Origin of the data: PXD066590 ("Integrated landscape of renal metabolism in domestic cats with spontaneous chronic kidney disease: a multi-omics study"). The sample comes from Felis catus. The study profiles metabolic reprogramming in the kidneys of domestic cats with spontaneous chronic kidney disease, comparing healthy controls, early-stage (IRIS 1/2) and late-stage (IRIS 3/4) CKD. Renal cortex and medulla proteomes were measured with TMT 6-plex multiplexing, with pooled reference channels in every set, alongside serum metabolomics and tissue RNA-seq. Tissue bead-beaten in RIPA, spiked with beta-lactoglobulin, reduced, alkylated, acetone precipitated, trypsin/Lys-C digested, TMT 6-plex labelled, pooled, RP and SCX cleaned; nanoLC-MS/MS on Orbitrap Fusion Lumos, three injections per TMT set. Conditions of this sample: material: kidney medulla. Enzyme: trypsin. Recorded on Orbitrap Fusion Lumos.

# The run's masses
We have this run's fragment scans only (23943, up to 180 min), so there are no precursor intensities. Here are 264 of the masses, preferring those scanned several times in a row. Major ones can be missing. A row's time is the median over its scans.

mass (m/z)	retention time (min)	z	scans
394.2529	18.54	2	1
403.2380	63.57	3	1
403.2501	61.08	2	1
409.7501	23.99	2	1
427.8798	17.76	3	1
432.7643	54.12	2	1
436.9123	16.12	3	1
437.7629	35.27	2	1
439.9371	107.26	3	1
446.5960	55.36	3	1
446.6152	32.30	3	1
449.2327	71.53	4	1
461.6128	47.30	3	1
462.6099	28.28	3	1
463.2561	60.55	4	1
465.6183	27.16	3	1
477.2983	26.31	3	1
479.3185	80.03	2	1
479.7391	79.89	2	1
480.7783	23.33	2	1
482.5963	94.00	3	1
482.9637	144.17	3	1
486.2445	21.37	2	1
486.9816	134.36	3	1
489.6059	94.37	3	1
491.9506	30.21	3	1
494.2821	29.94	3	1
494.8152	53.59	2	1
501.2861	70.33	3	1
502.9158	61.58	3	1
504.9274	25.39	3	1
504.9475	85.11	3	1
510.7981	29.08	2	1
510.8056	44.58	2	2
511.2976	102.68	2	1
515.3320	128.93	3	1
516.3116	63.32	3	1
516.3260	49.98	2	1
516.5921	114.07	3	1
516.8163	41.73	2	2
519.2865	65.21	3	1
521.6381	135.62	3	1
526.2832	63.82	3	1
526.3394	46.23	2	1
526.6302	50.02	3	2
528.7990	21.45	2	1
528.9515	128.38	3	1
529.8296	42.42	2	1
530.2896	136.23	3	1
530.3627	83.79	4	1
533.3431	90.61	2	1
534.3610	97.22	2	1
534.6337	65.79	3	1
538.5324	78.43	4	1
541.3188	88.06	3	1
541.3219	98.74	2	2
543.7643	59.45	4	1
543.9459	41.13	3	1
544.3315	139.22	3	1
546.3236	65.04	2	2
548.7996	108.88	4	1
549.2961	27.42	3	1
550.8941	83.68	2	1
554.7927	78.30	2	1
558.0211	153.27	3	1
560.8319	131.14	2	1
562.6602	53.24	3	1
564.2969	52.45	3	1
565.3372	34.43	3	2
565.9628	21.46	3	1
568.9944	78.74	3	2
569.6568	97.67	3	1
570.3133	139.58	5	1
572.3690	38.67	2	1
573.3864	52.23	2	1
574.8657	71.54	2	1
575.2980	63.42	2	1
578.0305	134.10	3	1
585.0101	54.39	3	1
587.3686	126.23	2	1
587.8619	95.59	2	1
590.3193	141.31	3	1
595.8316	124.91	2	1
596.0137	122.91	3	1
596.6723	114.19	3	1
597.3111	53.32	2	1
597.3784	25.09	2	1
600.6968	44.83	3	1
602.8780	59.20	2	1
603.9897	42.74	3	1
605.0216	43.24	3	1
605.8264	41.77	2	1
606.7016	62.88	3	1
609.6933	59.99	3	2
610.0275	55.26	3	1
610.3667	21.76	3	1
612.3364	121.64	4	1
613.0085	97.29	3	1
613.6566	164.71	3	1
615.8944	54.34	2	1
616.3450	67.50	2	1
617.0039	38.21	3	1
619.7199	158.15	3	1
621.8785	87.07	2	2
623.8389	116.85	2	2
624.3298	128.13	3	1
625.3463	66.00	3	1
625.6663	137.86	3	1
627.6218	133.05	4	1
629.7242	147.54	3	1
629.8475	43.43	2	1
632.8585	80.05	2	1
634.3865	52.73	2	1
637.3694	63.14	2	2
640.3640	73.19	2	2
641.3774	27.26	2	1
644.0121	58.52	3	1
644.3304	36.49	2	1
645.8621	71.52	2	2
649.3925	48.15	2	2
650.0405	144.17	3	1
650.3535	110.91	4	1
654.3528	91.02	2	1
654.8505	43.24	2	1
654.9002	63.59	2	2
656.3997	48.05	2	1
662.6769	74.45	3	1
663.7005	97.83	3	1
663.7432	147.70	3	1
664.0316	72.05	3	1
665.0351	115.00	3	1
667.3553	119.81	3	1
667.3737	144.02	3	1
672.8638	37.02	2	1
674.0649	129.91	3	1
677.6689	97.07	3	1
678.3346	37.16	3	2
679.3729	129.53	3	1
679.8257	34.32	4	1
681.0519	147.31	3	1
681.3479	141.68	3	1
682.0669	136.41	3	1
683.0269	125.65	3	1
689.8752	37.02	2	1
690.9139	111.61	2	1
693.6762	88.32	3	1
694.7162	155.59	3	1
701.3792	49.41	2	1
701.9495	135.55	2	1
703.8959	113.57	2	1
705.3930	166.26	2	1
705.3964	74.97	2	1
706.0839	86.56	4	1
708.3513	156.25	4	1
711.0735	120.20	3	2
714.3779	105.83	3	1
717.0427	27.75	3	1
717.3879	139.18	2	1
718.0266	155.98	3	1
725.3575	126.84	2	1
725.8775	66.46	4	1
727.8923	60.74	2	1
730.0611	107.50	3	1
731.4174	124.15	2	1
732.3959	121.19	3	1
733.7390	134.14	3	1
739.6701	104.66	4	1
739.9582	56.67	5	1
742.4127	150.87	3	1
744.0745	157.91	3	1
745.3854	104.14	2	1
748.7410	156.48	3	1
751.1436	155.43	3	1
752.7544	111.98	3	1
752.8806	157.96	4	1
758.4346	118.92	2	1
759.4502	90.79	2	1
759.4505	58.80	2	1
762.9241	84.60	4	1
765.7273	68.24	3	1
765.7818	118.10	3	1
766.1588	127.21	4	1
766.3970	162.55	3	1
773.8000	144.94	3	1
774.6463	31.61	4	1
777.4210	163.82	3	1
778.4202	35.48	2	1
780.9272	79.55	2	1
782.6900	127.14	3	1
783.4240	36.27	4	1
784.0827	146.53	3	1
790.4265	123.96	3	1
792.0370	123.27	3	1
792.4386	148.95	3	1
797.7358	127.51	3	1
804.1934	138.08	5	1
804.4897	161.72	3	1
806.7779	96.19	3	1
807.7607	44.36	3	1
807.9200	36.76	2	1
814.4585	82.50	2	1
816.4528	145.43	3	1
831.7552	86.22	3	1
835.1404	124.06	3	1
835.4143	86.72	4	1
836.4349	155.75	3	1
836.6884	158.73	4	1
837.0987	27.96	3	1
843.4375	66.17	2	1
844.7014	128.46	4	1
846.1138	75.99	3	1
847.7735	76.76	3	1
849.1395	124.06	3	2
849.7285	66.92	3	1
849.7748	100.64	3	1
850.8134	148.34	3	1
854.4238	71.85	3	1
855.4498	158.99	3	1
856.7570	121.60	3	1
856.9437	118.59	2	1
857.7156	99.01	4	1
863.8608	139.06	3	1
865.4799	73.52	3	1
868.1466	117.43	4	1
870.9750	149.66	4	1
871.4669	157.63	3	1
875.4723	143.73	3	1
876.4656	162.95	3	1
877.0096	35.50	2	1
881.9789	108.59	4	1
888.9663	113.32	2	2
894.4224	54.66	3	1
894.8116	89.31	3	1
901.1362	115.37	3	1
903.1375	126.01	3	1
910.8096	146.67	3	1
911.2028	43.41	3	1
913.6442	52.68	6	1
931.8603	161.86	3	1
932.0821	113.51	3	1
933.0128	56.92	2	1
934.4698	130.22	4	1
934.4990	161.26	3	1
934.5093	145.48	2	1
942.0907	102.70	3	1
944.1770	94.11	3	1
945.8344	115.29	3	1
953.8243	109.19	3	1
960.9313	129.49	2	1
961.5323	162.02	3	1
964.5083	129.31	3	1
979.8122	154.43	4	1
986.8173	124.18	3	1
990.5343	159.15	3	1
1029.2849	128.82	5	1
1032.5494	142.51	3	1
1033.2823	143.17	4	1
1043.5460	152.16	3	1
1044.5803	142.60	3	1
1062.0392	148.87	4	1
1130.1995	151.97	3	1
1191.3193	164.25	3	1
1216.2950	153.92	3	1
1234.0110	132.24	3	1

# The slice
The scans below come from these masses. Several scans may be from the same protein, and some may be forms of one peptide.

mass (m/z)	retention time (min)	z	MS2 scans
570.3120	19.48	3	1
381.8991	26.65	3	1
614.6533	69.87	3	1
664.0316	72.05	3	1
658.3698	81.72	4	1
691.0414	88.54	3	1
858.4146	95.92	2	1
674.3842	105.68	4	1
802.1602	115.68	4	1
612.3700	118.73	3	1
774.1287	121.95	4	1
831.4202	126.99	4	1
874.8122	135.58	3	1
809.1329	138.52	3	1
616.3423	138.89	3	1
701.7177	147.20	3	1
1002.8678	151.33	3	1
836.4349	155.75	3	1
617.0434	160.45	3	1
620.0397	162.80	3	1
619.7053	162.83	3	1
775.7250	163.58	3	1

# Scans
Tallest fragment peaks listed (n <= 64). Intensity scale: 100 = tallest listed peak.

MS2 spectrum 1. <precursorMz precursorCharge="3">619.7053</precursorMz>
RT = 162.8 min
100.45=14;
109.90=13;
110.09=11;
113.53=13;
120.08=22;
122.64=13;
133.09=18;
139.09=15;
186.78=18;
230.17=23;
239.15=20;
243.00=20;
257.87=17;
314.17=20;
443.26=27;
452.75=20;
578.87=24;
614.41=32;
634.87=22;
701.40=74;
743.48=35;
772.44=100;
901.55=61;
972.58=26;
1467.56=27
Putative IDs:
1. (tmt)-AVSVDALASALQLLTR [very likely, 90%]
Protein: Apolipoprotein F (APOF, A0ABI7ZYZ8)
Interpreted peaks:
- 772.44: b6
- 701.40: b5
- 901.55: y8
- 743.48: y6
- 972.58: y9
- 230.17: whole tag

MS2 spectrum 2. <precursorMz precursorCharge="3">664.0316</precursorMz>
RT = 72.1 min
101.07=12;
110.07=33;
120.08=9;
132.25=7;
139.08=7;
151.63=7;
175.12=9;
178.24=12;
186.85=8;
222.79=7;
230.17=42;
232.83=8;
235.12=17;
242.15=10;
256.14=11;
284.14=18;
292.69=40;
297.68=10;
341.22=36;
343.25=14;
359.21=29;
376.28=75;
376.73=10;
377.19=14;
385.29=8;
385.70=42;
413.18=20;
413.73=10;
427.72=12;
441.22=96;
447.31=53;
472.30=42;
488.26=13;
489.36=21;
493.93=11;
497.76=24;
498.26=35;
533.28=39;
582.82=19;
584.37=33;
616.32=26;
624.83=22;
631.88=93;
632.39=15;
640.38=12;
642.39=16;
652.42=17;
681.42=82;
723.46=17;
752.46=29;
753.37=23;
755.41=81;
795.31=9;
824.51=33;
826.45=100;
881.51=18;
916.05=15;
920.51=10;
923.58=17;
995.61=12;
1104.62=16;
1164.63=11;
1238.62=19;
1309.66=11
Putative IDs:
1. (tmt)-EIPADAPWEAPHAK(tmt) [near certain, 99%]
Protein: Amine oxidase (MAOA, A0ABI7VTN5)
Interpreted peaks:
- 826.45: b6
- 681.42: y4
- 755.41: b5
- 376.28: y1
- 447.31: y2
- 472.30: b2
- 230.17: whole tag
- 292.69: y3 2+
- 341.22: y4 2+
- 584.37: y3
- 110.07: imm. H
- 752.46: y5
- 359.21: b1
- 413.18: internal-PWE
- 582.82: y8 2+
- 1238.62: b9
- 284.14: internal-PW
- 881.51: y6
- 235.12: internal-PH
- 377.19: internal-APHA
- 640.38: b4
- 1309.66: b10
- 256.14: internal-PW-CO
- 1164.63: y8
- 376.73: y5 2+

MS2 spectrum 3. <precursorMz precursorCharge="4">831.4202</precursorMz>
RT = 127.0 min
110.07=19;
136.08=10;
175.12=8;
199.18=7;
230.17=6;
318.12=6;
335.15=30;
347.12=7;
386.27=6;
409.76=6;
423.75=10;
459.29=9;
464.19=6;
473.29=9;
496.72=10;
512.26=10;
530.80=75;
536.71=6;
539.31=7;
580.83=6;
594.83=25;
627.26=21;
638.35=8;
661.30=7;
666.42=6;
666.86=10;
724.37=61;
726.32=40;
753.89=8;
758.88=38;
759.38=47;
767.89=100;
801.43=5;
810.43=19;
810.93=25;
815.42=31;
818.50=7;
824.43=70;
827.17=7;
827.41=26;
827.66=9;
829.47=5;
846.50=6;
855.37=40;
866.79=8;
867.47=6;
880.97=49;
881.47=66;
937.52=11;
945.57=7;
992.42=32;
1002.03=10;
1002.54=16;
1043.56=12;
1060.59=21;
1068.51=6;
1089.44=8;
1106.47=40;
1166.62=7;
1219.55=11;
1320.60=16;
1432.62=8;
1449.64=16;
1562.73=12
Putative IDs:
1. (tmt)-RPVTYVDQSGDSIIIETLNHEVYEC(cam)R [near certain, 99%]
Protein: Amine oxidase (MAOA, A0ABI7VTN5)
Interpreted peaks:
- 767.89: b12 2+
- 530.80: b7 2+
- 824.43: b13 2+
- 881.47: b14 2+ isotope
- 724.37: b11 2+
- 880.97: b14 2+
- 759.38: b12-H2O 2+ isotope
- 726.32: y5
- 855.37: y6
- 1106.47: y8
- 758.88: b12-H2O 2+
- 992.42: y7
- 815.42: b13-H2O 2+
- 335.15: y2
- 594.83: b8 2+
- 1060.59: b7
- 627.26: y4
- 110.07: imm. H
- 1320.60: y10
- 1002.54: b16 2+ isotope
- 1449.64: y11
- 1562.73: y12
- 1219.55: y9
- 937.52: b15 2+
- 496.72: y7 2+
- 666.86: b10 2+
- 1002.03: b16 2+
- 423.75: b5 2+
- 136.08: imm. Y
- 473.29: b6 2+
- 175.12: y1
- 638.35: b9 2+
- 1432.62: y11-NH3
- 1089.44: y8-NH3
- 818.50: a5
- 945.57: b6
- 827.17: parent-NH3 4+
- 347.12: internal-SGDS
- 464.19: y3
- 230.17: whole tag
- 318.12: y2-NH3
- 846.50: b5
- 666.42: b4-NH3
- 386.27: b1
- 829.47: b5-NH3

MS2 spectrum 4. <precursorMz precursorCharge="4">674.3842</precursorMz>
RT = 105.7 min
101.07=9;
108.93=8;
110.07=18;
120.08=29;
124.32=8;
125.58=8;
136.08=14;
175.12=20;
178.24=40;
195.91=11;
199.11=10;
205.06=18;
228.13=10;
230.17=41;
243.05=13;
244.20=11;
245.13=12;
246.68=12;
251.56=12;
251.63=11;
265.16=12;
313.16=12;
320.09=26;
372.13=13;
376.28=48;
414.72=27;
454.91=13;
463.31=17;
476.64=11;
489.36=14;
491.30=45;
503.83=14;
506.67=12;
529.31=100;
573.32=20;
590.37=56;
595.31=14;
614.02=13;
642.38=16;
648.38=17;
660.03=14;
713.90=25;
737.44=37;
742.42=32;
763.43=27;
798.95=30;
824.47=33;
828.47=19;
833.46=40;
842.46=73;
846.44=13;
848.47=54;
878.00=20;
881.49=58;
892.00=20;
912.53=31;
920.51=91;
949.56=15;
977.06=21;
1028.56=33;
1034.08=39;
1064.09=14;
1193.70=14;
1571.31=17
Putative IDs:
1. (tmt)-ESLSGQAASRPLVASVGLNVPASVR [very likely, 90%]
Protein: Cytochrome b-c1 complex subunit Rieske, mitochondrial (UQCRFS1, A0ABI7W692)
Interpreted peaks:
- 529.31: y5
- 920.51: b17 2+
- 842.46: b15 2+
- 230.17: whole tag
- 833.46: b15-H2O 2+
- 1034.08: b19 2+
- 742.42: y7
- 912.53: y9
- 798.95: b14 2+
- 763.43: b13 2+
- 713.90: b12 2+
- 977.06: b18 2+
- 892.00: b16 2+
- 175.12: y1
- 265.16: y5 2+
- 101.07: imm. Q

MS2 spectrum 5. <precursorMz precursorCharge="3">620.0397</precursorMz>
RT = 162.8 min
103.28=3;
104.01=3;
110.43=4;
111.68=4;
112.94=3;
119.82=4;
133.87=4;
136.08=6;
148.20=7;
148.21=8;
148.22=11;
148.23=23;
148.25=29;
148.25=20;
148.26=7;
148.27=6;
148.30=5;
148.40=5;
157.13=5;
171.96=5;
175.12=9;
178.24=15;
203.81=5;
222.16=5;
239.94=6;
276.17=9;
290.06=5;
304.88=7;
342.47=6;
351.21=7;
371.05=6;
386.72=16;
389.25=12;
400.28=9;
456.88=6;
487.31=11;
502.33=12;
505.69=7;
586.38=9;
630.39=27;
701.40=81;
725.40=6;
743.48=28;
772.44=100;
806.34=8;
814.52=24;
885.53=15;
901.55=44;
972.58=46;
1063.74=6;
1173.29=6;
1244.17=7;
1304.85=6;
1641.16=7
Putative IDs:
1. (tmt)-AVSVDALASALQLLTR via the M+1 peak [near certain, 99%]
Protein: Apolipoprotein F (APOF, A0ABI7ZYZ8)
Interpreted peaks:
- 772.44: b6
- 701.40: b5
- 972.58: y9
- 901.55: y8
- 743.48: y6
- 630.39: y5
- 814.52: y7
- 885.53: b7
- 502.33: y4
- 389.25: y3
- 487.31: b3
- 586.38: b4
- 400.28: b2
- 175.12: y1
- 276.17: y2

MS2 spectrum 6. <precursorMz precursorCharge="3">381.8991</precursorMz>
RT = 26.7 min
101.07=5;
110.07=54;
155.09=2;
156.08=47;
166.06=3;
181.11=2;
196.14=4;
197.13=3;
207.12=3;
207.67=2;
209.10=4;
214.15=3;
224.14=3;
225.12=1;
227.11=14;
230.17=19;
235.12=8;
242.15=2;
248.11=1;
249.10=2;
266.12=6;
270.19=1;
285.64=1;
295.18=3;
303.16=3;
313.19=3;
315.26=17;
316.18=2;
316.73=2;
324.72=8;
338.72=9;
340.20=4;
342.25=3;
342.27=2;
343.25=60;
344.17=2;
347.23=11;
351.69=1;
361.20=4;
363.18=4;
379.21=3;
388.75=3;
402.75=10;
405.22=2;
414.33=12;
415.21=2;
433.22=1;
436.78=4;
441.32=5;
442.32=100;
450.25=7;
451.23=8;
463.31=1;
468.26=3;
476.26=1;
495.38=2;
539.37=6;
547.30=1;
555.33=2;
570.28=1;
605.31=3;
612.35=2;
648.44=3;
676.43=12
Putative IDs:
1. (tmt)-LVPHQLAH [near certain, 99%]
Protein: Cytochrome c oxidase subunit 5B, mitochondrial (COX5B, A0ABI7XDT4)
Interpreted peaks:
- 442.32: b2
- 343.25: b1
- 110.07: imm. H
- 156.08: y1
- 230.17: whole tag
- 315.26: a1
- 227.11: y2
- 676.43: b4
- 414.33: a2
- 402.75: b5 2+
- 338.72: b4 2+
- 235.12: internal-PH
- 451.23: y4-NH3
- 450.25: y4-H2O
- 539.37: b3
- 266.12: internal-HQ
- 101.07: imm. Q
- 209.10: y2-H2O
- 340.20: y3
- 363.18: internal-PHQ
- 648.44: a4
- 207.12: internal-PH-CO
- 313.19: internal-QLA
- 214.15: internal-QL-CO
- 303.16: y5 2+
- 379.21: internal-HQL
- 197.13: internal-VP
- 468.26: y4
- 605.31: y5
- 242.15: internal-QL
- 476.26: internal-PHQL
- 547.30: internal-PHQLA
- 351.69: y6 2+

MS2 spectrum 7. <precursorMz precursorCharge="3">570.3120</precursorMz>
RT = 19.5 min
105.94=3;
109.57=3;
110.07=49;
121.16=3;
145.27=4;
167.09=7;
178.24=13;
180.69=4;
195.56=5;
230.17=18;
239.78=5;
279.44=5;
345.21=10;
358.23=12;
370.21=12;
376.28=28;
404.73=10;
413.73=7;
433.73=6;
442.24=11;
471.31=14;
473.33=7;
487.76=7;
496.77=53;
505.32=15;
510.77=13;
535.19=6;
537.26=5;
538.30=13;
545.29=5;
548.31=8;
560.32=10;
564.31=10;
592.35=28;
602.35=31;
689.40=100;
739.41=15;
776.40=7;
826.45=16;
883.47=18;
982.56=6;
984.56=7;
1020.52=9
Putative IDs:
1. (tmt)-QLMHSGHPSEK(tmt) [near certain, 99%]
Protein: Spectrin beta chain (SPTBN1, A0ABI7VRP5)
Interpreted peaks:
- 689.40: y4
- 110.07: imm. H
- 602.35: b3
- 376.28: y1
- 592.35: y3
- 883.47: b6
- 230.17: whole tag
- 826.45: b5
- 505.32: y2
- 739.41: b4
- 471.31: b2
- 510.77: b7 2+
- 358.23: b1
- 370.21: b4 2+
- 442.24: b6 2+
- 345.21: y4 2+
- 564.31: parent-H2O 3+
- 1020.52: b7
- 413.73: b5 2+
- 545.29: y8-H2O 2+

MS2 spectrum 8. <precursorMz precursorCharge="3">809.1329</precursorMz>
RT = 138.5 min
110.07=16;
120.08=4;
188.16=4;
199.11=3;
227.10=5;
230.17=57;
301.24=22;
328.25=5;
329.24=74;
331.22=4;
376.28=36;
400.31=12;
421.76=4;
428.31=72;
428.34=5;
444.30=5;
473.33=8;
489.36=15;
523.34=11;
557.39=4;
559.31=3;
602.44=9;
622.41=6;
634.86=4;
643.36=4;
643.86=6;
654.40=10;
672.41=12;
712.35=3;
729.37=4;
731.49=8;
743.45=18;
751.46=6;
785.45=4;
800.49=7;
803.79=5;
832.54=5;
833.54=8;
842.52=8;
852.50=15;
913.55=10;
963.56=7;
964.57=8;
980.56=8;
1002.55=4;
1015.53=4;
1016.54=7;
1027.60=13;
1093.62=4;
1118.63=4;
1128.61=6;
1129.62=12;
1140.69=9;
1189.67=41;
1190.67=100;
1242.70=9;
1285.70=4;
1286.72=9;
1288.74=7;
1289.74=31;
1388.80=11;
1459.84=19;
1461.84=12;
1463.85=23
Putative IDs:
1. (tmt)-TLLDAVANLPAHQTEVFK(tmt) [near certain, 99%]
Protein: Xanthine dehydrogenase/oxidase (XDH, Q9MYW6)
Interpreted peaks:
- 230.17: whole tag
- 376.28: y1
- 743.45: b5
- 110.07: imm. H
- 852.50: y5
- 1027.60: b8
- 672.41: b4
- 523.34: y2
- 654.40: b4-H2O
- 913.55: b7
- 1140.69: b9
- 842.52: b6
- 980.56: y6
- 751.46: y4
- 643.86: y9 2+ isotope
- 622.41: y3
- 444.30: b2
- 1285.70: y9
- 331.22: b1
- 643.36: y9 2+
- 557.39: b3
- 120.08: imm. F
- 559.31: y7 2+
Another precursor seems to contribute: (tmt)-VVPEMTELLK(tmt), charge 2, m/z 808.99; its peaks: b2 428.31, y2 489.36, y3 602.44, y4 731.49, y5 832.54, b7 1015.53, b8 1128.61, y8 1189.67, y9 1288.74

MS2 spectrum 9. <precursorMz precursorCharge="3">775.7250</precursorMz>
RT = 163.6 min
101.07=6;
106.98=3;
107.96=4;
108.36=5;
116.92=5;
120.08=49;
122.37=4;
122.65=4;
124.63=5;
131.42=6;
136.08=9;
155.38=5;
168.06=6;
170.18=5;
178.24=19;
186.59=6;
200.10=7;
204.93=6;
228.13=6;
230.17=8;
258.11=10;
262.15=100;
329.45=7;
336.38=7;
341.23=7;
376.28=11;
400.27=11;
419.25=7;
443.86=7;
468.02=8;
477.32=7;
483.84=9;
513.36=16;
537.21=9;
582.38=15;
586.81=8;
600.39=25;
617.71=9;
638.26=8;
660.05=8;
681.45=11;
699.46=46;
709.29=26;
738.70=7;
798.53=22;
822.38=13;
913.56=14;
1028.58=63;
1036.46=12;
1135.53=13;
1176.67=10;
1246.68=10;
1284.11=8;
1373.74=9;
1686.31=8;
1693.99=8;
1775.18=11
Putative IDs:
1. (tmt)-GILSVVDDFAQEIATC(cam)N(deam)SR [near certain, 99%]
Protein: Ig-like domain-containing protein (BCAM, A0ABI7Y6U1)
Interpreted peaks:
- 262.15: y2
- 1028.58: b8
- 120.08: imm. F
- 699.46: b5
- 709.29: y6
- 600.39: b4
- 798.53: b6
- 513.36: b3
- 582.38: b4-H2O
- 913.56: b7
- 822.38: y7
- 681.45: b5-H2O
- 400.27: b2
- 1246.68: b10
- 258.11: internal-QE
- 537.21: y4
- 638.26: y5
- 230.17: whole tag
- 200.10: internal-AQ
- 101.07: imm. Q

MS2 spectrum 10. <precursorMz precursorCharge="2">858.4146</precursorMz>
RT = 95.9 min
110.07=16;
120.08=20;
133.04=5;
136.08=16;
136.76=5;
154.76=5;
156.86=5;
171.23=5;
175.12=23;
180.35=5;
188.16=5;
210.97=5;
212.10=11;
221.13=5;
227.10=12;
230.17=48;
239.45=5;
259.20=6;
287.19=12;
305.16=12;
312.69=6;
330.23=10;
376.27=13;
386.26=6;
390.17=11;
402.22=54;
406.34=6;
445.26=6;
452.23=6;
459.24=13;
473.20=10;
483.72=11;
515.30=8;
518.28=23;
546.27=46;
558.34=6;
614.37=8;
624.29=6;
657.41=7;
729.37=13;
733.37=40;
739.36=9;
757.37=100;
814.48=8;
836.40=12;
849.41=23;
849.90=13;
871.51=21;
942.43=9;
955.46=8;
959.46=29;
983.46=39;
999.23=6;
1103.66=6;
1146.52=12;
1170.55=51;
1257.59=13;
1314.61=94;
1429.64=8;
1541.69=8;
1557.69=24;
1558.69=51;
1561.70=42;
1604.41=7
Putative IDs:
1. (tmt)-GDGSPNPEYTFFR [near certain, 99%]
Protein: Ig-like domain-containing protein (BCAM, A0ABI7Y6U1)
Interpreted peaks:
- 757.37: b6
- 1314.61: y11
- 402.22: b2
- 1170.55: y9
- 230.17: whole tag
- 546.27: b4
- 733.37: y5
- 983.46: b8
- 959.46: y7
- 849.41: parent-H2O 2+
- 518.28: a4
- 175.12: y1
- 120.08: imm. F
- 136.08: imm. Y
- 849.90: parent-NH3 2+
- 1257.59: y10
- 729.37: a6
- 459.24: b3
- 287.19: b1
- 1146.52: b9
- 305.16: y2-NH3
- 227.10: internal-PE
- 836.40: b7-H2O
- 390.17: internal-PEY
- 212.10: internal-PN
- 942.43: y7-NH3
- 739.36: b6-H2O
- 1429.64: y12
- 955.46: a8
- 259.20: a1
- 452.23: y3-NH3
Another precursor seems to contribute: (tmt)-GVEVTVGHEQEEGGK(tmt)WPYAGTAEAIK(tmt), charge 4, m/z 858.21; its peaks: y1 376.27, b2 386.26, b3 515.30, b4 614.37, b6 814.48, b7 871.51

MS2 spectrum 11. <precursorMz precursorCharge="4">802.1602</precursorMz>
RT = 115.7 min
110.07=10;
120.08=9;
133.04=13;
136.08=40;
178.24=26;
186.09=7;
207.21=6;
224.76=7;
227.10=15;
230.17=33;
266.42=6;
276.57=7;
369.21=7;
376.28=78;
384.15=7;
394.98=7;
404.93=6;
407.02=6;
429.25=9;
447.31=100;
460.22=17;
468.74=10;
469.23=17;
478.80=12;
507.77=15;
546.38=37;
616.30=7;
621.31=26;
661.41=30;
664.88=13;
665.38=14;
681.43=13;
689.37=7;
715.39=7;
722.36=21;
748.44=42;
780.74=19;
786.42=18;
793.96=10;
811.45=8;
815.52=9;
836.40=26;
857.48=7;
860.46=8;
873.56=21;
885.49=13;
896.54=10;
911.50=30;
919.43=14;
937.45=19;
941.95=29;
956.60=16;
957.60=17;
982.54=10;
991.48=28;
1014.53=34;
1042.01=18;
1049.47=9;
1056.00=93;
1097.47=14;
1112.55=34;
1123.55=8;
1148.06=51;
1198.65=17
Putative IDs:
1. (tmt)-DEFTNTC(cam)PSDK(tmt)EVEIAYSDVAK(tmt) [near certain, 99%]
Protein: Chloride intracellular channel protein (CLIC4, A0ABI8AD37)
Interpreted peaks:
- 447.31: y2
- 1056.00: b14 2+
- 376.28: y1
- 1148.06: b16 2+
- 748.44: y5
- 136.08: imm. Y
- 546.38: y3
- 1112.55: b15 2+
- 230.17: whole tag
- 911.50: y6
- 661.41: y4
- 941.95: b12 2+
- 991.48: b13 2+
- 621.31: b3
- 836.40: b5
- 722.36: b4
- 937.45: b6
- 786.42: internal-PSDK(tmt)E
- 919.43: b6-H2O
- 1097.47: b7
- 133.04: imm. C(cam)
- 885.49: internal-PSDK(tmt)EV
- 982.54: y7
- 120.08: imm. F
- 689.37: internal-SDK(tmt)E

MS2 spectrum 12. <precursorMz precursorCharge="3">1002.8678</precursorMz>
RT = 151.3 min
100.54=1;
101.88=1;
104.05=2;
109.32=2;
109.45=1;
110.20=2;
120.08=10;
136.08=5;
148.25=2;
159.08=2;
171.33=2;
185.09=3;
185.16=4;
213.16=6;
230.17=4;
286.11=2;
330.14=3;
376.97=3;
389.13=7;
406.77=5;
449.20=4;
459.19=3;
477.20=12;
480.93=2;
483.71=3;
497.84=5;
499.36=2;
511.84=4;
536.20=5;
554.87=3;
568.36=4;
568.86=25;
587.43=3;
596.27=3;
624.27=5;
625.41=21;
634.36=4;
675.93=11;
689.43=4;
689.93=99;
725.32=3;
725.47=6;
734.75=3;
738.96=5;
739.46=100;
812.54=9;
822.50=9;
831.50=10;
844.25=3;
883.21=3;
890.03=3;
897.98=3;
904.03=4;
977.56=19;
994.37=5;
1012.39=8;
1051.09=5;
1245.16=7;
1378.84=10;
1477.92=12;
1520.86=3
Putative IDs:
1. (tmt)-K(tmt)GPAPLNLEVPSYEFTGDDMVIVG [very likely, 90%]
Protein: Cytochrome b-c1 complex subunit Rieske, mitochondrial (UQCRFS1, A0ABI7W692)
Interpreted peaks:
- 739.46: b10 2+
- 689.93: b9 2+
- 568.86: b7 2+
- 625.41: b8 2+
- 977.56: b14 2+
- 477.20: internal-PSYE
- 1477.92: b10
- 120.08: imm. F
- 831.50: b12 2+
- 1378.84: b9
- 822.50: b12-H2O 2+
- 812.54: b4
- 1245.16: b19 2+
- 389.13: internal-TGDD
- 213.16: internal-VI
- 406.77: b4 2+
- 136.08: imm. Y
- 624.27: internal-PSYEF
- 1051.09: b15 2+
- 230.17: whole tag
- 511.84: b6 2+
- 185.16: internal-VI-CO
- 904.03: b13-H2O 2+
- 587.43: b1
- 725.32: internal-PSYEFT
- 185.09: internal-PS
- 159.08: internal-TG
- 104.05: imm. M

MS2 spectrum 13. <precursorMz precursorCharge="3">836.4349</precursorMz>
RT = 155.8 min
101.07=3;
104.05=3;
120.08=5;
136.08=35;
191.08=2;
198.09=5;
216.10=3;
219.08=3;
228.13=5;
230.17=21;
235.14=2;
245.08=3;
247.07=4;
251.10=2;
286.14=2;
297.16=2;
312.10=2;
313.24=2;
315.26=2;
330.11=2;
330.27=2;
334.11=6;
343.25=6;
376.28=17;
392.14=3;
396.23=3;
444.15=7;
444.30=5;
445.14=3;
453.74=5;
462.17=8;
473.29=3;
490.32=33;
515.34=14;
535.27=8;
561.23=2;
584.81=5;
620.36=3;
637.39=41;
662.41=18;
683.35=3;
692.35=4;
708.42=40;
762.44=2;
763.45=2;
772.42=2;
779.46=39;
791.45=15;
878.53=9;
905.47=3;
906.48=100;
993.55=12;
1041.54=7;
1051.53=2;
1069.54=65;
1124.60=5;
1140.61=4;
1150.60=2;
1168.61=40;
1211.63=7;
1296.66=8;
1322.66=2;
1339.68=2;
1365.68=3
Putative IDs:
1. (tmt)-ITAFEDYVQSMDVAAFNK(tmt) [near certain, 99%]
Protein: Elongation factor 1-beta (EEF1B2, A0ABI7ZC41)
Interpreted peaks:
- 906.48: b6
- 1069.54: b7
- 637.39: y3
- 1168.61: b8
- 708.42: y4
- 779.46: y5
- 136.08: imm. Y
- 490.32: y2
- 230.17: whole tag
- 662.41: b4
- 376.28: y1
- 791.45: b5
- 515.34: b3
- 993.55: y7
- 878.53: y6
- 1296.66: b9
- 462.17: internal-QSMD
- 1211.63: y9
- 1041.54: a7
- 343.25: b1
- 334.11: internal-SMD
- 444.30: b2
- 228.13: internal-VQ
- 1124.60: y8
- 120.08: imm. F
- 198.09: internal-QS-H2O
- 1140.61: a8
- 247.07: internal-MD
- 101.07: imm. Q
- 216.10: internal-QS
- 473.29: y2-NH3
- 245.08: internal-ED
- 219.08: internal-SM
- 620.36: y3-NH3
- 392.14: internal-FED
- 104.05: imm. M
- 1365.68: b10-H2O
- 191.08: internal-SM-CO
- 762.44: y5-NH3
- 1339.68: y10
- 1322.66: y10-NH3
- 1150.60: b8-H2O
- 763.45: a5
- 286.14: internal-DVA
- 315.26: a1
- 1051.53: b7-H2O

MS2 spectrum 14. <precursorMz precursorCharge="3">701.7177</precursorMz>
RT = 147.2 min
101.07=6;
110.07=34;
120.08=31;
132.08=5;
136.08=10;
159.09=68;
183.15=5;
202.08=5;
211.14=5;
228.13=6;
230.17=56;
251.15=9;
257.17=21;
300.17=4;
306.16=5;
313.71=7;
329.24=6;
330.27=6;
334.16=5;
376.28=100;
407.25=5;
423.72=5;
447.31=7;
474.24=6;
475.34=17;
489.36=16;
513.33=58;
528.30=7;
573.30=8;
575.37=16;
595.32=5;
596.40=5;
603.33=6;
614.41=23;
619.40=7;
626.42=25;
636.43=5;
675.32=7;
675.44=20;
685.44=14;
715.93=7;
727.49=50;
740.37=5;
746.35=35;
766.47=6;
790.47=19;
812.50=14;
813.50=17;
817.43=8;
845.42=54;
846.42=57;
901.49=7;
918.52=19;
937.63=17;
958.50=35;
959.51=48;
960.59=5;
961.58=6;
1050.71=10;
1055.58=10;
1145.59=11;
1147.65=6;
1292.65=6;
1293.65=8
Putative IDs:
1. (tmt)-EDNSAVIWFWLHK(tmt) [near certain, 99%]
Protein: Cytochrome c oxidase subunit 5B, mitochondrial (COX5B, A0ABI7XDT4)
Interpreted peaks:
- 376.28: y1
- 159.09: imm. W
- 513.33: y2
- 846.42: b6 isotope
- 230.17: whole tag
- 845.42: b6
- 746.35: b5
- 958.50: b7
- 110.07: imm. H
- 120.08: imm. F
- 626.42: y3
- 257.17: y2 2+
- 812.50: y4
- 251.15: internal-LH
- 817.43: a6
- 675.32: b4
- 313.71: y3 2+
- 474.24: b2
- 202.08: internal-NS
- 306.16: internal-WF-CO
- 334.16: internal-WF
- 300.17: internal-IW

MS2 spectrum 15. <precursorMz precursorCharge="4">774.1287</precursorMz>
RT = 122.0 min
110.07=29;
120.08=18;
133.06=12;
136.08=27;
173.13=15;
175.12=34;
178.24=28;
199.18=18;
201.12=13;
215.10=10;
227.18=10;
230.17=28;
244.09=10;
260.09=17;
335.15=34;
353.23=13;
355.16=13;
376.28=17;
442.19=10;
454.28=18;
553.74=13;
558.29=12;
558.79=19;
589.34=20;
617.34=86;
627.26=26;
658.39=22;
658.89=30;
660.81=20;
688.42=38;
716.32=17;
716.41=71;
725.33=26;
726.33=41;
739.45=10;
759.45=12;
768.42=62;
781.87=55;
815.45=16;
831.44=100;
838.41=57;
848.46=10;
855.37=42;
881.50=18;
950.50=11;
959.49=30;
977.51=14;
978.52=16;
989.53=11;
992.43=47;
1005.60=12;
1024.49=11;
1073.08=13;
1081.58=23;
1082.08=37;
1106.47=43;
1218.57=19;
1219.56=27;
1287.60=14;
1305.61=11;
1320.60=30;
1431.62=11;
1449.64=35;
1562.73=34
Relative to scan 3, the neutral mass is about 229.17 Da lighter. Shared peaks include scan 3's y5, y6, y7, y8, y9, y10, y11 and y12. Moved by the same mass: scan 3's b5 to 617.34, b6 to 716.41, b7 to 831.44.
Putative IDs:
1. RPVTYVDQSGDSIIIETLNHEVYEC(cam)R [near certain, 99%]
Protein: Amine oxidase (MAOA, A0ABI7VTN5)
Interpreted peaks:
- 831.44: b7
- 617.34: b5
- 716.41: b6
- 838.41: y13 2+
- 781.87: y12 2+
- 992.43: y7
- 1106.47: y8
- 855.37: y6
- 726.33: y5
- 688.42: a6
- 1449.64: y11
- 335.15: y2
- 1562.73: y12
- 175.12: y1
- 959.49: b8
- 1320.60: y10
- 110.07: imm. H
- 1219.56: y9
- 136.08: imm. Y
- 627.26: y4
- 725.33: y11 2+
- 660.81: y10 2+
- 589.34: a5
- 1218.57: b11
- 199.18: internal-II-CO
- 454.28: b4
- 260.09: internal-SGD
- 716.32: y11-H2O 2+
- 173.13: internal-VT-CO
- 1287.60: b12-H2O
- 353.23: b3
- 201.12: internal-VT
- 553.74: y8 2+
- 1024.49: y17 2+
- 1305.61: b12
- 244.09: internal-DQ
- 215.10: internal-VD
- 227.18: internal-II

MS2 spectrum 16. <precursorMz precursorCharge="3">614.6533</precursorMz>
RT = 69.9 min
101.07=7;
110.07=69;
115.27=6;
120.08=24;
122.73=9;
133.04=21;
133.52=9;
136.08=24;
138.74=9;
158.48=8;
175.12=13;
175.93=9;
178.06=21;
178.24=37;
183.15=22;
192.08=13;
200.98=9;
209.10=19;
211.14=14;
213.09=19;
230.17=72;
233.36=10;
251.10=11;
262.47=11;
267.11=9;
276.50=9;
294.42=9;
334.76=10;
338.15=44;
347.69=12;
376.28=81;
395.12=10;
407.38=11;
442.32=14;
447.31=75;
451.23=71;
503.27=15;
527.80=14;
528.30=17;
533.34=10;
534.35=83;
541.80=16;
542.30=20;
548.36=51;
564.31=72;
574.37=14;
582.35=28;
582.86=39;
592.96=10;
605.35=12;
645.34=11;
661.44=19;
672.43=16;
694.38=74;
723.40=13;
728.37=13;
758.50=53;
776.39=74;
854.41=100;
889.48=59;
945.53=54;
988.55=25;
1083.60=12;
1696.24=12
Putative IDs:
1. AHEILPDLVC(cam)C(cam)SAK(tmt) [near certain, 99%]
Protein: T-complex protein 1 subunit theta (CCT8, A0ABI7Y1X6)
Interpreted peaks:
- 854.41: y5
- 534.35: y3
- 376.28: y1
- 447.31: y2
- 694.38: y4
- 776.39: b7
- 230.17: whole tag
- 564.31: b5
- 451.23: b4
- 110.07: imm. H
- 889.48: b8
- 338.15: b3
- 988.55: b9
- 183.15: internal-LP-CO
- 133.04: imm. C(cam)
- 213.09: internal-PD
- 209.10: b2
- 211.14: internal-LP
- 347.69: y4 2+
- 267.11: internal-HE

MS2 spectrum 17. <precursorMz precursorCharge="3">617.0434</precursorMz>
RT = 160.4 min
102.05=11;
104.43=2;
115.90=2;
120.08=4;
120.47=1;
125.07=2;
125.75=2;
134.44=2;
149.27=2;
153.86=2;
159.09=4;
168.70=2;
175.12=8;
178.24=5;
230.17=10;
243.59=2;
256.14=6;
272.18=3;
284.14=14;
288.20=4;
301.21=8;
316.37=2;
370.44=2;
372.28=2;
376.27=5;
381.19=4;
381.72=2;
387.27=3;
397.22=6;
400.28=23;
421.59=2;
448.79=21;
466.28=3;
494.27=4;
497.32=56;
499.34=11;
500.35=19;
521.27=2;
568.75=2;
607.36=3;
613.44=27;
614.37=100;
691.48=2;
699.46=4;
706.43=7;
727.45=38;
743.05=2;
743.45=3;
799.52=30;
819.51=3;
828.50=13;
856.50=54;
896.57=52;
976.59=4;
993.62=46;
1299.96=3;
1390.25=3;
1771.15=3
Putative IDs:
1. (tmt)-AVVDLEPPWILVLR [near certain, 99%]
Protein: Ig-like domain-containing protein (FCGR2B, A0ABI7XBL7)
Interpreted peaks:
- 614.37: b4
- 497.32: y8 2+
- 856.50: b6
- 896.57: y7
- 993.62: y8
- 727.45: b5
- 799.52: y6
- 613.44: y5
- 400.28: b2
- 448.79: y7 2+
- 500.35: y4
- 284.14: internal-PW
- 828.50: a6
- 499.34: b3
- 102.05: imm. E
- 230.17: whole tag
- 175.12: y1
- 301.21: b1
- 706.43: internal-PPWILV
- 397.22: internal-PWI
- 256.14: internal-PW-CO
- 159.09: imm. W
- 494.27: internal-PPWI
- 699.46: a5
- 288.20: y2
- 976.59: y8-NH3
- 381.19: internal-PPW
- 387.27: y3
- 607.36: internal-PPWIL
- 372.28: a2

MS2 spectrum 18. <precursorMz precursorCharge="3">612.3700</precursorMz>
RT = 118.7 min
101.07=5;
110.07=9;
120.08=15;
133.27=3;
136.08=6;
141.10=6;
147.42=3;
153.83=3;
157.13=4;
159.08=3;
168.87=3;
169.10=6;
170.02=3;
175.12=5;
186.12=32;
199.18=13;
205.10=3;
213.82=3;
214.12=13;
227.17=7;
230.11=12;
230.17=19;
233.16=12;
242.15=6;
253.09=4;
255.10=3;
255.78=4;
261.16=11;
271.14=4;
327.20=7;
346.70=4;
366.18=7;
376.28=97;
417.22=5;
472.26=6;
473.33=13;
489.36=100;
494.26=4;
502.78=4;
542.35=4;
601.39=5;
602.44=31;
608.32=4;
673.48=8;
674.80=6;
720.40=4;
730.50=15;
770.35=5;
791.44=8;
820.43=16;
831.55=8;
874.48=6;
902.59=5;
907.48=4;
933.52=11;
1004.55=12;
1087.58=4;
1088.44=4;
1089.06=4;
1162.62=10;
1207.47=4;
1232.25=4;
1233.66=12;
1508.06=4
Putative IDs:
1. NVLQLHDLATGALLK(tmt) [near certain, 99%]
Protein: Prolyl endopeptidase (PREP, A0ABI7VX42)
Interpreted peaks:
- 489.36: y2
- 376.28: y1
- 186.12: a2
- 602.44: y3
- 230.17: whole tag
- 820.43: b7
- 730.50: y5
- 214.12: b2
- 199.18: internal-LL-CO
- 1004.55: b9
- 230.11: internal-ATG
- 1233.66: b12
- 933.52: b8
- 1162.62: b11
- 110.07: imm. H
- 831.55: y6
- 673.48: y4
- 227.17: internal-LL
- 327.20: b3
- 366.18: internal-LHD
- 242.15: internal-LQ
- 101.07: imm. Q
- 902.59: y7
- 1087.58: b10-H2O
- 253.09: internal-HD
- 608.32: b12-H2O 2+
- 502.78: b9 2+
- 494.26: b9-NH3 2+
- 159.08: internal-TG

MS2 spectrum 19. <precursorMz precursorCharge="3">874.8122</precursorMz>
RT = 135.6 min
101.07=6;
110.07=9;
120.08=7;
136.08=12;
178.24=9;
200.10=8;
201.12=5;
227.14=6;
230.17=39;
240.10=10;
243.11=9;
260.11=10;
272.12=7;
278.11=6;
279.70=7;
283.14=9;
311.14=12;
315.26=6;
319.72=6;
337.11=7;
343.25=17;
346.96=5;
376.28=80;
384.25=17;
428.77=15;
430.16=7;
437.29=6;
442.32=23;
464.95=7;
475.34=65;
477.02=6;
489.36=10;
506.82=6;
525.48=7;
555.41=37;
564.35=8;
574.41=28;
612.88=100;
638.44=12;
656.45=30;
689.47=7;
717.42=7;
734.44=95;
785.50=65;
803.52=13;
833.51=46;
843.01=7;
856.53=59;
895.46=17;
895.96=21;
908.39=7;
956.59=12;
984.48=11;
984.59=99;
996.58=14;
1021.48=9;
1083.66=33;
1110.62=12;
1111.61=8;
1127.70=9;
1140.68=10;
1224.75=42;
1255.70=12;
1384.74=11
Putative IDs:
1. (tmt)-LVLTEAQVGDEQNYVC(cam)VVK(tmt) [near certain, 99%]
Protein: Ig-like domain-containing protein (BCAM, A0ABI7Y6U1)
Interpreted peaks:
- 984.59: b7
- 734.44: y4
- 376.28: y1
- 475.34: y2
- 785.50: b5
- 856.53: b6
- 833.51: y5
- 230.17: whole tag
- 555.41: b3
- 1083.66: b8
- 656.45: b4
- 574.41: y3
- 442.32: b2
- 343.25: b1
- 996.58: y6
- 638.44: b4-H2O
- 136.08: imm. Y
- 1110.62: y7
- 1255.70: b10
- 956.59: a7
- 1384.74: b11
- 260.11: internal-VC(cam)
- 1140.68: b9
- 243.11: internal-QN
- 200.10: internal-AQ
- 272.12: internal-VGD
- 717.42: y4-NH3
- 430.16: internal-GDEQ
- 101.07: imm. Q
- 315.26: a1
- 278.11: internal-NY

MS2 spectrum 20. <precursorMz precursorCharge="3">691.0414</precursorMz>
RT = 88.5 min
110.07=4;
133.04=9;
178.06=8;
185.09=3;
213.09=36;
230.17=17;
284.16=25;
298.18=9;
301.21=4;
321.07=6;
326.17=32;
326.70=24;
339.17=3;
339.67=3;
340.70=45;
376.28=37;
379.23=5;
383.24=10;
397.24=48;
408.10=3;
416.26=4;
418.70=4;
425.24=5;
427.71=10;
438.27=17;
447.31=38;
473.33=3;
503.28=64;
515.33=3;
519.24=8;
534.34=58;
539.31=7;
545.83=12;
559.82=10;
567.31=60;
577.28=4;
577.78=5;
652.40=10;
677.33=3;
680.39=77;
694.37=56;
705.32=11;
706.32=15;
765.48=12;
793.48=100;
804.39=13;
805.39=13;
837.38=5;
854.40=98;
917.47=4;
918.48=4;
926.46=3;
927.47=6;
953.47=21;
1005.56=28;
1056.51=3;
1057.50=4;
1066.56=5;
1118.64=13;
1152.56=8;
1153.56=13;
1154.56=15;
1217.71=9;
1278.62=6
Compared with scan 16, the neutral mass is about 229.16 Da heavier. Shared peaks include that scan's y1, y2, y3, y4 and y5. Moved by the same mass: that scan's b2 to 438.27, b3 to 567.31, b4 to 680.39, b5 to 793.48, b7 to 1005.56.
Putative IDs:
1. (tmt)-AHEILPDLVC(cam)C(cam)SAK(tmt) [near certain, 99%]
Protein: T-complex protein 1 subunit theta (CCT8, A0ABI7Y1X6)
Interpreted peaks:
- 793.48: b5
- 854.40: y5
- 680.39: b4
- 503.28: b7 2+
- 567.31: b3
- 534.34: y3
- 694.37: y4
- 397.24: b5 2+
- 340.70: b4 2+
- 447.31: y2
- 376.28: y1
- 213.09: internal-PD
- 326.17: internal-LPD
- 1005.56: b7
- 284.16: b3 2+
- 953.47: y6
- 230.17: whole tag
- 438.27: b2
- 1118.64: b8
- 765.48: a5
- 559.82: b8 2+
- 652.40: a4
- 427.71: y5 2+
- 1217.71: b9
- 133.04: imm. C(cam)
- 539.31: a3
- 321.07: internal-C(cam)C(cam)
- 425.24: internal-PDLV
- 1066.56: y7
- 837.38: y5-NH3
- 301.21: b1
- 110.07: imm. H
- 418.70: y5-H2O 2+
- 408.10: internal-C(cam)C(cam)S
- 185.09: internal-PD-CO

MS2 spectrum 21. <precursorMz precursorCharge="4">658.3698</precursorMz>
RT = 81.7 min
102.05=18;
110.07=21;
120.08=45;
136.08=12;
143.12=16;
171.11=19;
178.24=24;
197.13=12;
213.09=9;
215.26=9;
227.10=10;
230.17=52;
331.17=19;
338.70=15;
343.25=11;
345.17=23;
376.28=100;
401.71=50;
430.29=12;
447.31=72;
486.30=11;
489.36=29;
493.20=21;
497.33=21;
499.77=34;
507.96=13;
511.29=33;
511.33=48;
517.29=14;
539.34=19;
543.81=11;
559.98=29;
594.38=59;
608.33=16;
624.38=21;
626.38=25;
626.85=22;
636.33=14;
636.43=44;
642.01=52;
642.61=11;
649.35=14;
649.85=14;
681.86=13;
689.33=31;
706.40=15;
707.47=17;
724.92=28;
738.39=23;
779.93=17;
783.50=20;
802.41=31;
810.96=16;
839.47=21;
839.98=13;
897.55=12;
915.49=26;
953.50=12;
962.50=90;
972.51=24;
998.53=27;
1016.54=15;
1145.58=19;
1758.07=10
Putative IDs:
1. (tmt)-LSPK(tmt)HPESNTAGMDIFAK(tmt) [near certain, 99%]
Protein: Chloride intracellular channel protein (CLIC4, A0ABI8AD37)
Interpreted peaks:
- 376.28: y1
- 962.50: b14 2+
- 447.31: y2
- 594.38: y3
- 642.01: b14 3+
- 230.17: whole tag
- 511.33: b5 2+
- 120.08: imm. F
- 559.98: b12 3+
- 724.92: b9 2+
- 110.07: imm. H
- 624.38: b7 2+
- 839.47: b12 2+
- 102.05: imm. E
- 707.47: y4
- 810.96: b11 2+
- 517.29: b10 3+
- 953.50: b14-H2O 2+
- 430.29: b2
- 343.25: b1
- 227.10: internal-PE

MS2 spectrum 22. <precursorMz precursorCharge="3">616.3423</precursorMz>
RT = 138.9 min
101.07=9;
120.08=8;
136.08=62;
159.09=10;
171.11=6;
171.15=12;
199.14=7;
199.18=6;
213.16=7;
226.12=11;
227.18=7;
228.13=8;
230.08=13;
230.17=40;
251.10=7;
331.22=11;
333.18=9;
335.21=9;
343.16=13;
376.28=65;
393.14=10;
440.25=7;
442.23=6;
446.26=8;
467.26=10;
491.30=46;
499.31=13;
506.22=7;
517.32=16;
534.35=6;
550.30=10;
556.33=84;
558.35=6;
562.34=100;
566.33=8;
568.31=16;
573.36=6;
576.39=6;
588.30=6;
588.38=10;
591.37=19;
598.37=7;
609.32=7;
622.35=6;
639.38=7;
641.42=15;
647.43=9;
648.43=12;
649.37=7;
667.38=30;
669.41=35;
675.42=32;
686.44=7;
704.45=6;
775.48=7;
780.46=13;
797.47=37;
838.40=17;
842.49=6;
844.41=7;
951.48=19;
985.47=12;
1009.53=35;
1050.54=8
Putative IDs:
1. TPAGLQVLNDYLADK(tmt) [near certain, 99%]
Protein: Elongation factor 1-beta (EEF1B2, A0ABI7ZC41)
Interpreted peaks:
- 562.34: y3
- 376.28: y1
- 136.08: imm. Y
- 491.30: y2
- 230.17: whole tag
- 1009.53: b10
- 675.42: y4
- 667.38: b7
- 568.31: b6
- 343.16: internal-LND
- 230.08: internal-ND
- 780.46: b8
- 226.12: internal-PAG
- 467.26: internal-PAGLQ
- 550.30: b6-H2O
- 393.14: internal-NDY
- 101.07: imm. Q
- 228.13: internal-QV
- 1050.54: y7-NH3
- 566.33: internal-PAGLQV
- 506.22: internal-LNDY
- 213.16: internal-VL
- 639.38: a7
- 649.37: b7-H2O
- 440.25: b5
- 171.11: a2
- 442.23: internal-VLND

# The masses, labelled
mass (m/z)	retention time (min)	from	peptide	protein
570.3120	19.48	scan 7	(tmt)-QLMHSGHPSEK(tmt)	SPTBN1
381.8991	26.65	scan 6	(tmt)-LVPHQLAH	COX5B
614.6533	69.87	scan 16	AHEILPDLVC(cam)C(cam)SAK(tmt)	CCT8
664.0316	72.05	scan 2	(tmt)-EIPADAPWEAPHAK(tmt)	MAOA
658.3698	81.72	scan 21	(tmt)-LSPK(tmt)HPESNTAGMDIFAK(tmt)	CLIC4
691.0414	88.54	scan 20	(tmt)-AHEILPDLVC(cam)C(cam)SAK(tmt)	CCT8
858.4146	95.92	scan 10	(tmt)-GDGSPNPEYTFFR	BCAM
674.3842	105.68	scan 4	(tmt)-ESLSGQAASRPLVASVGLNVPASVR	UQCRFS1
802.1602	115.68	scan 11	(tmt)-DEFTNTC(cam)PSDK(tmt)EVEIAYSDVAK(tmt)	CLIC4
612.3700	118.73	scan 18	NVLQLHDLATGALLK(tmt)	PREP
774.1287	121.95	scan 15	RPVTYVDQSGDSIIIETLNHEVYEC(cam)R	MAOA
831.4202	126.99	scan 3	(tmt)-RPVTYVDQSGDSIIIETLNHEVYEC(cam)R	MAOA
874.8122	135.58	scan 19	(tmt)-LVLTEAQVGDEQNYVC(cam)VVK(tmt)	BCAM
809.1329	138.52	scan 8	(tmt)-TLLDAVANLPAHQTEVFK(tmt)	XDH
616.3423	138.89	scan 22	TPAGLQVLNDYLADK(tmt)	EEF1B2
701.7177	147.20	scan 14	(tmt)-EDNSAVIWFWLHK(tmt)	COX5B
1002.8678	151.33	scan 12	(tmt)-K(tmt)GPAPLNLEVPSYEFTGDDMVIVG	UQCRFS1
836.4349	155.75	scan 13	(tmt)-ITAFEDYVQSMDVAAFNK(tmt)	EEF1B2
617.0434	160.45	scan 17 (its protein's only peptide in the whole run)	(tmt)-AVVDLEPPWILVLR	FCGR2B (rests on one peptide)
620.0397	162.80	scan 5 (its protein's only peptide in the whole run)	(tmt)-AVSVDALASALQLLTR via the M+1 peak	APOF (rests on one peptide)
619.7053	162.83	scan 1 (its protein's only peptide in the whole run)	(tmt)-AVSVDALASALQLLTR	APOF (rests on one peptide)
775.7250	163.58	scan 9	(tmt)-GILSVVDDFAQEIATC(cam)N(deam)SR	BCAM

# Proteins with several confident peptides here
- Scans 2, 3 and 15: 2 peptides of Amine oxidase (MAOA, A0ABI7VTN5). These scans cover residues 736-749 and 841-866 of its 1126 residues.
- Scans 4 and 12: 2 peptides of Cytochrome b-c1 complex subunit Rieske, mitochondrial (UQCRFS1, A0ABI7W692). These scans cover residues 53-77 and 251-274 of its 274 residues.
- Scans 6 and 14: 2 peptides of Cytochrome c oxidase subunit 5B, mitochondrial (COX5B, A0ABI7XDT4). These scans cover residues 95-107 and 122-129 of its 129 residues.
- Scans 9, 10 and 19: 3 peptides of Ig-like domain-containing protein (BCAM, A0ABI7Y6U1). These scans cover residues 103-121, 150-168 and 286-298 of its 621 residues.
- Scans 11 and 21: 2 peptides of Chloride intracellular channel protein (CLIC4, A0ABI8AD37). These scans cover residues 107-124 and 228-249 of its 253 residues.
- Scans 13 and 22: 2 peptides of Elongation factor 1-beta (EEF1B2, A0ABI7ZC41). These scans cover residues 8-22 and 207-224 of its 225 residues.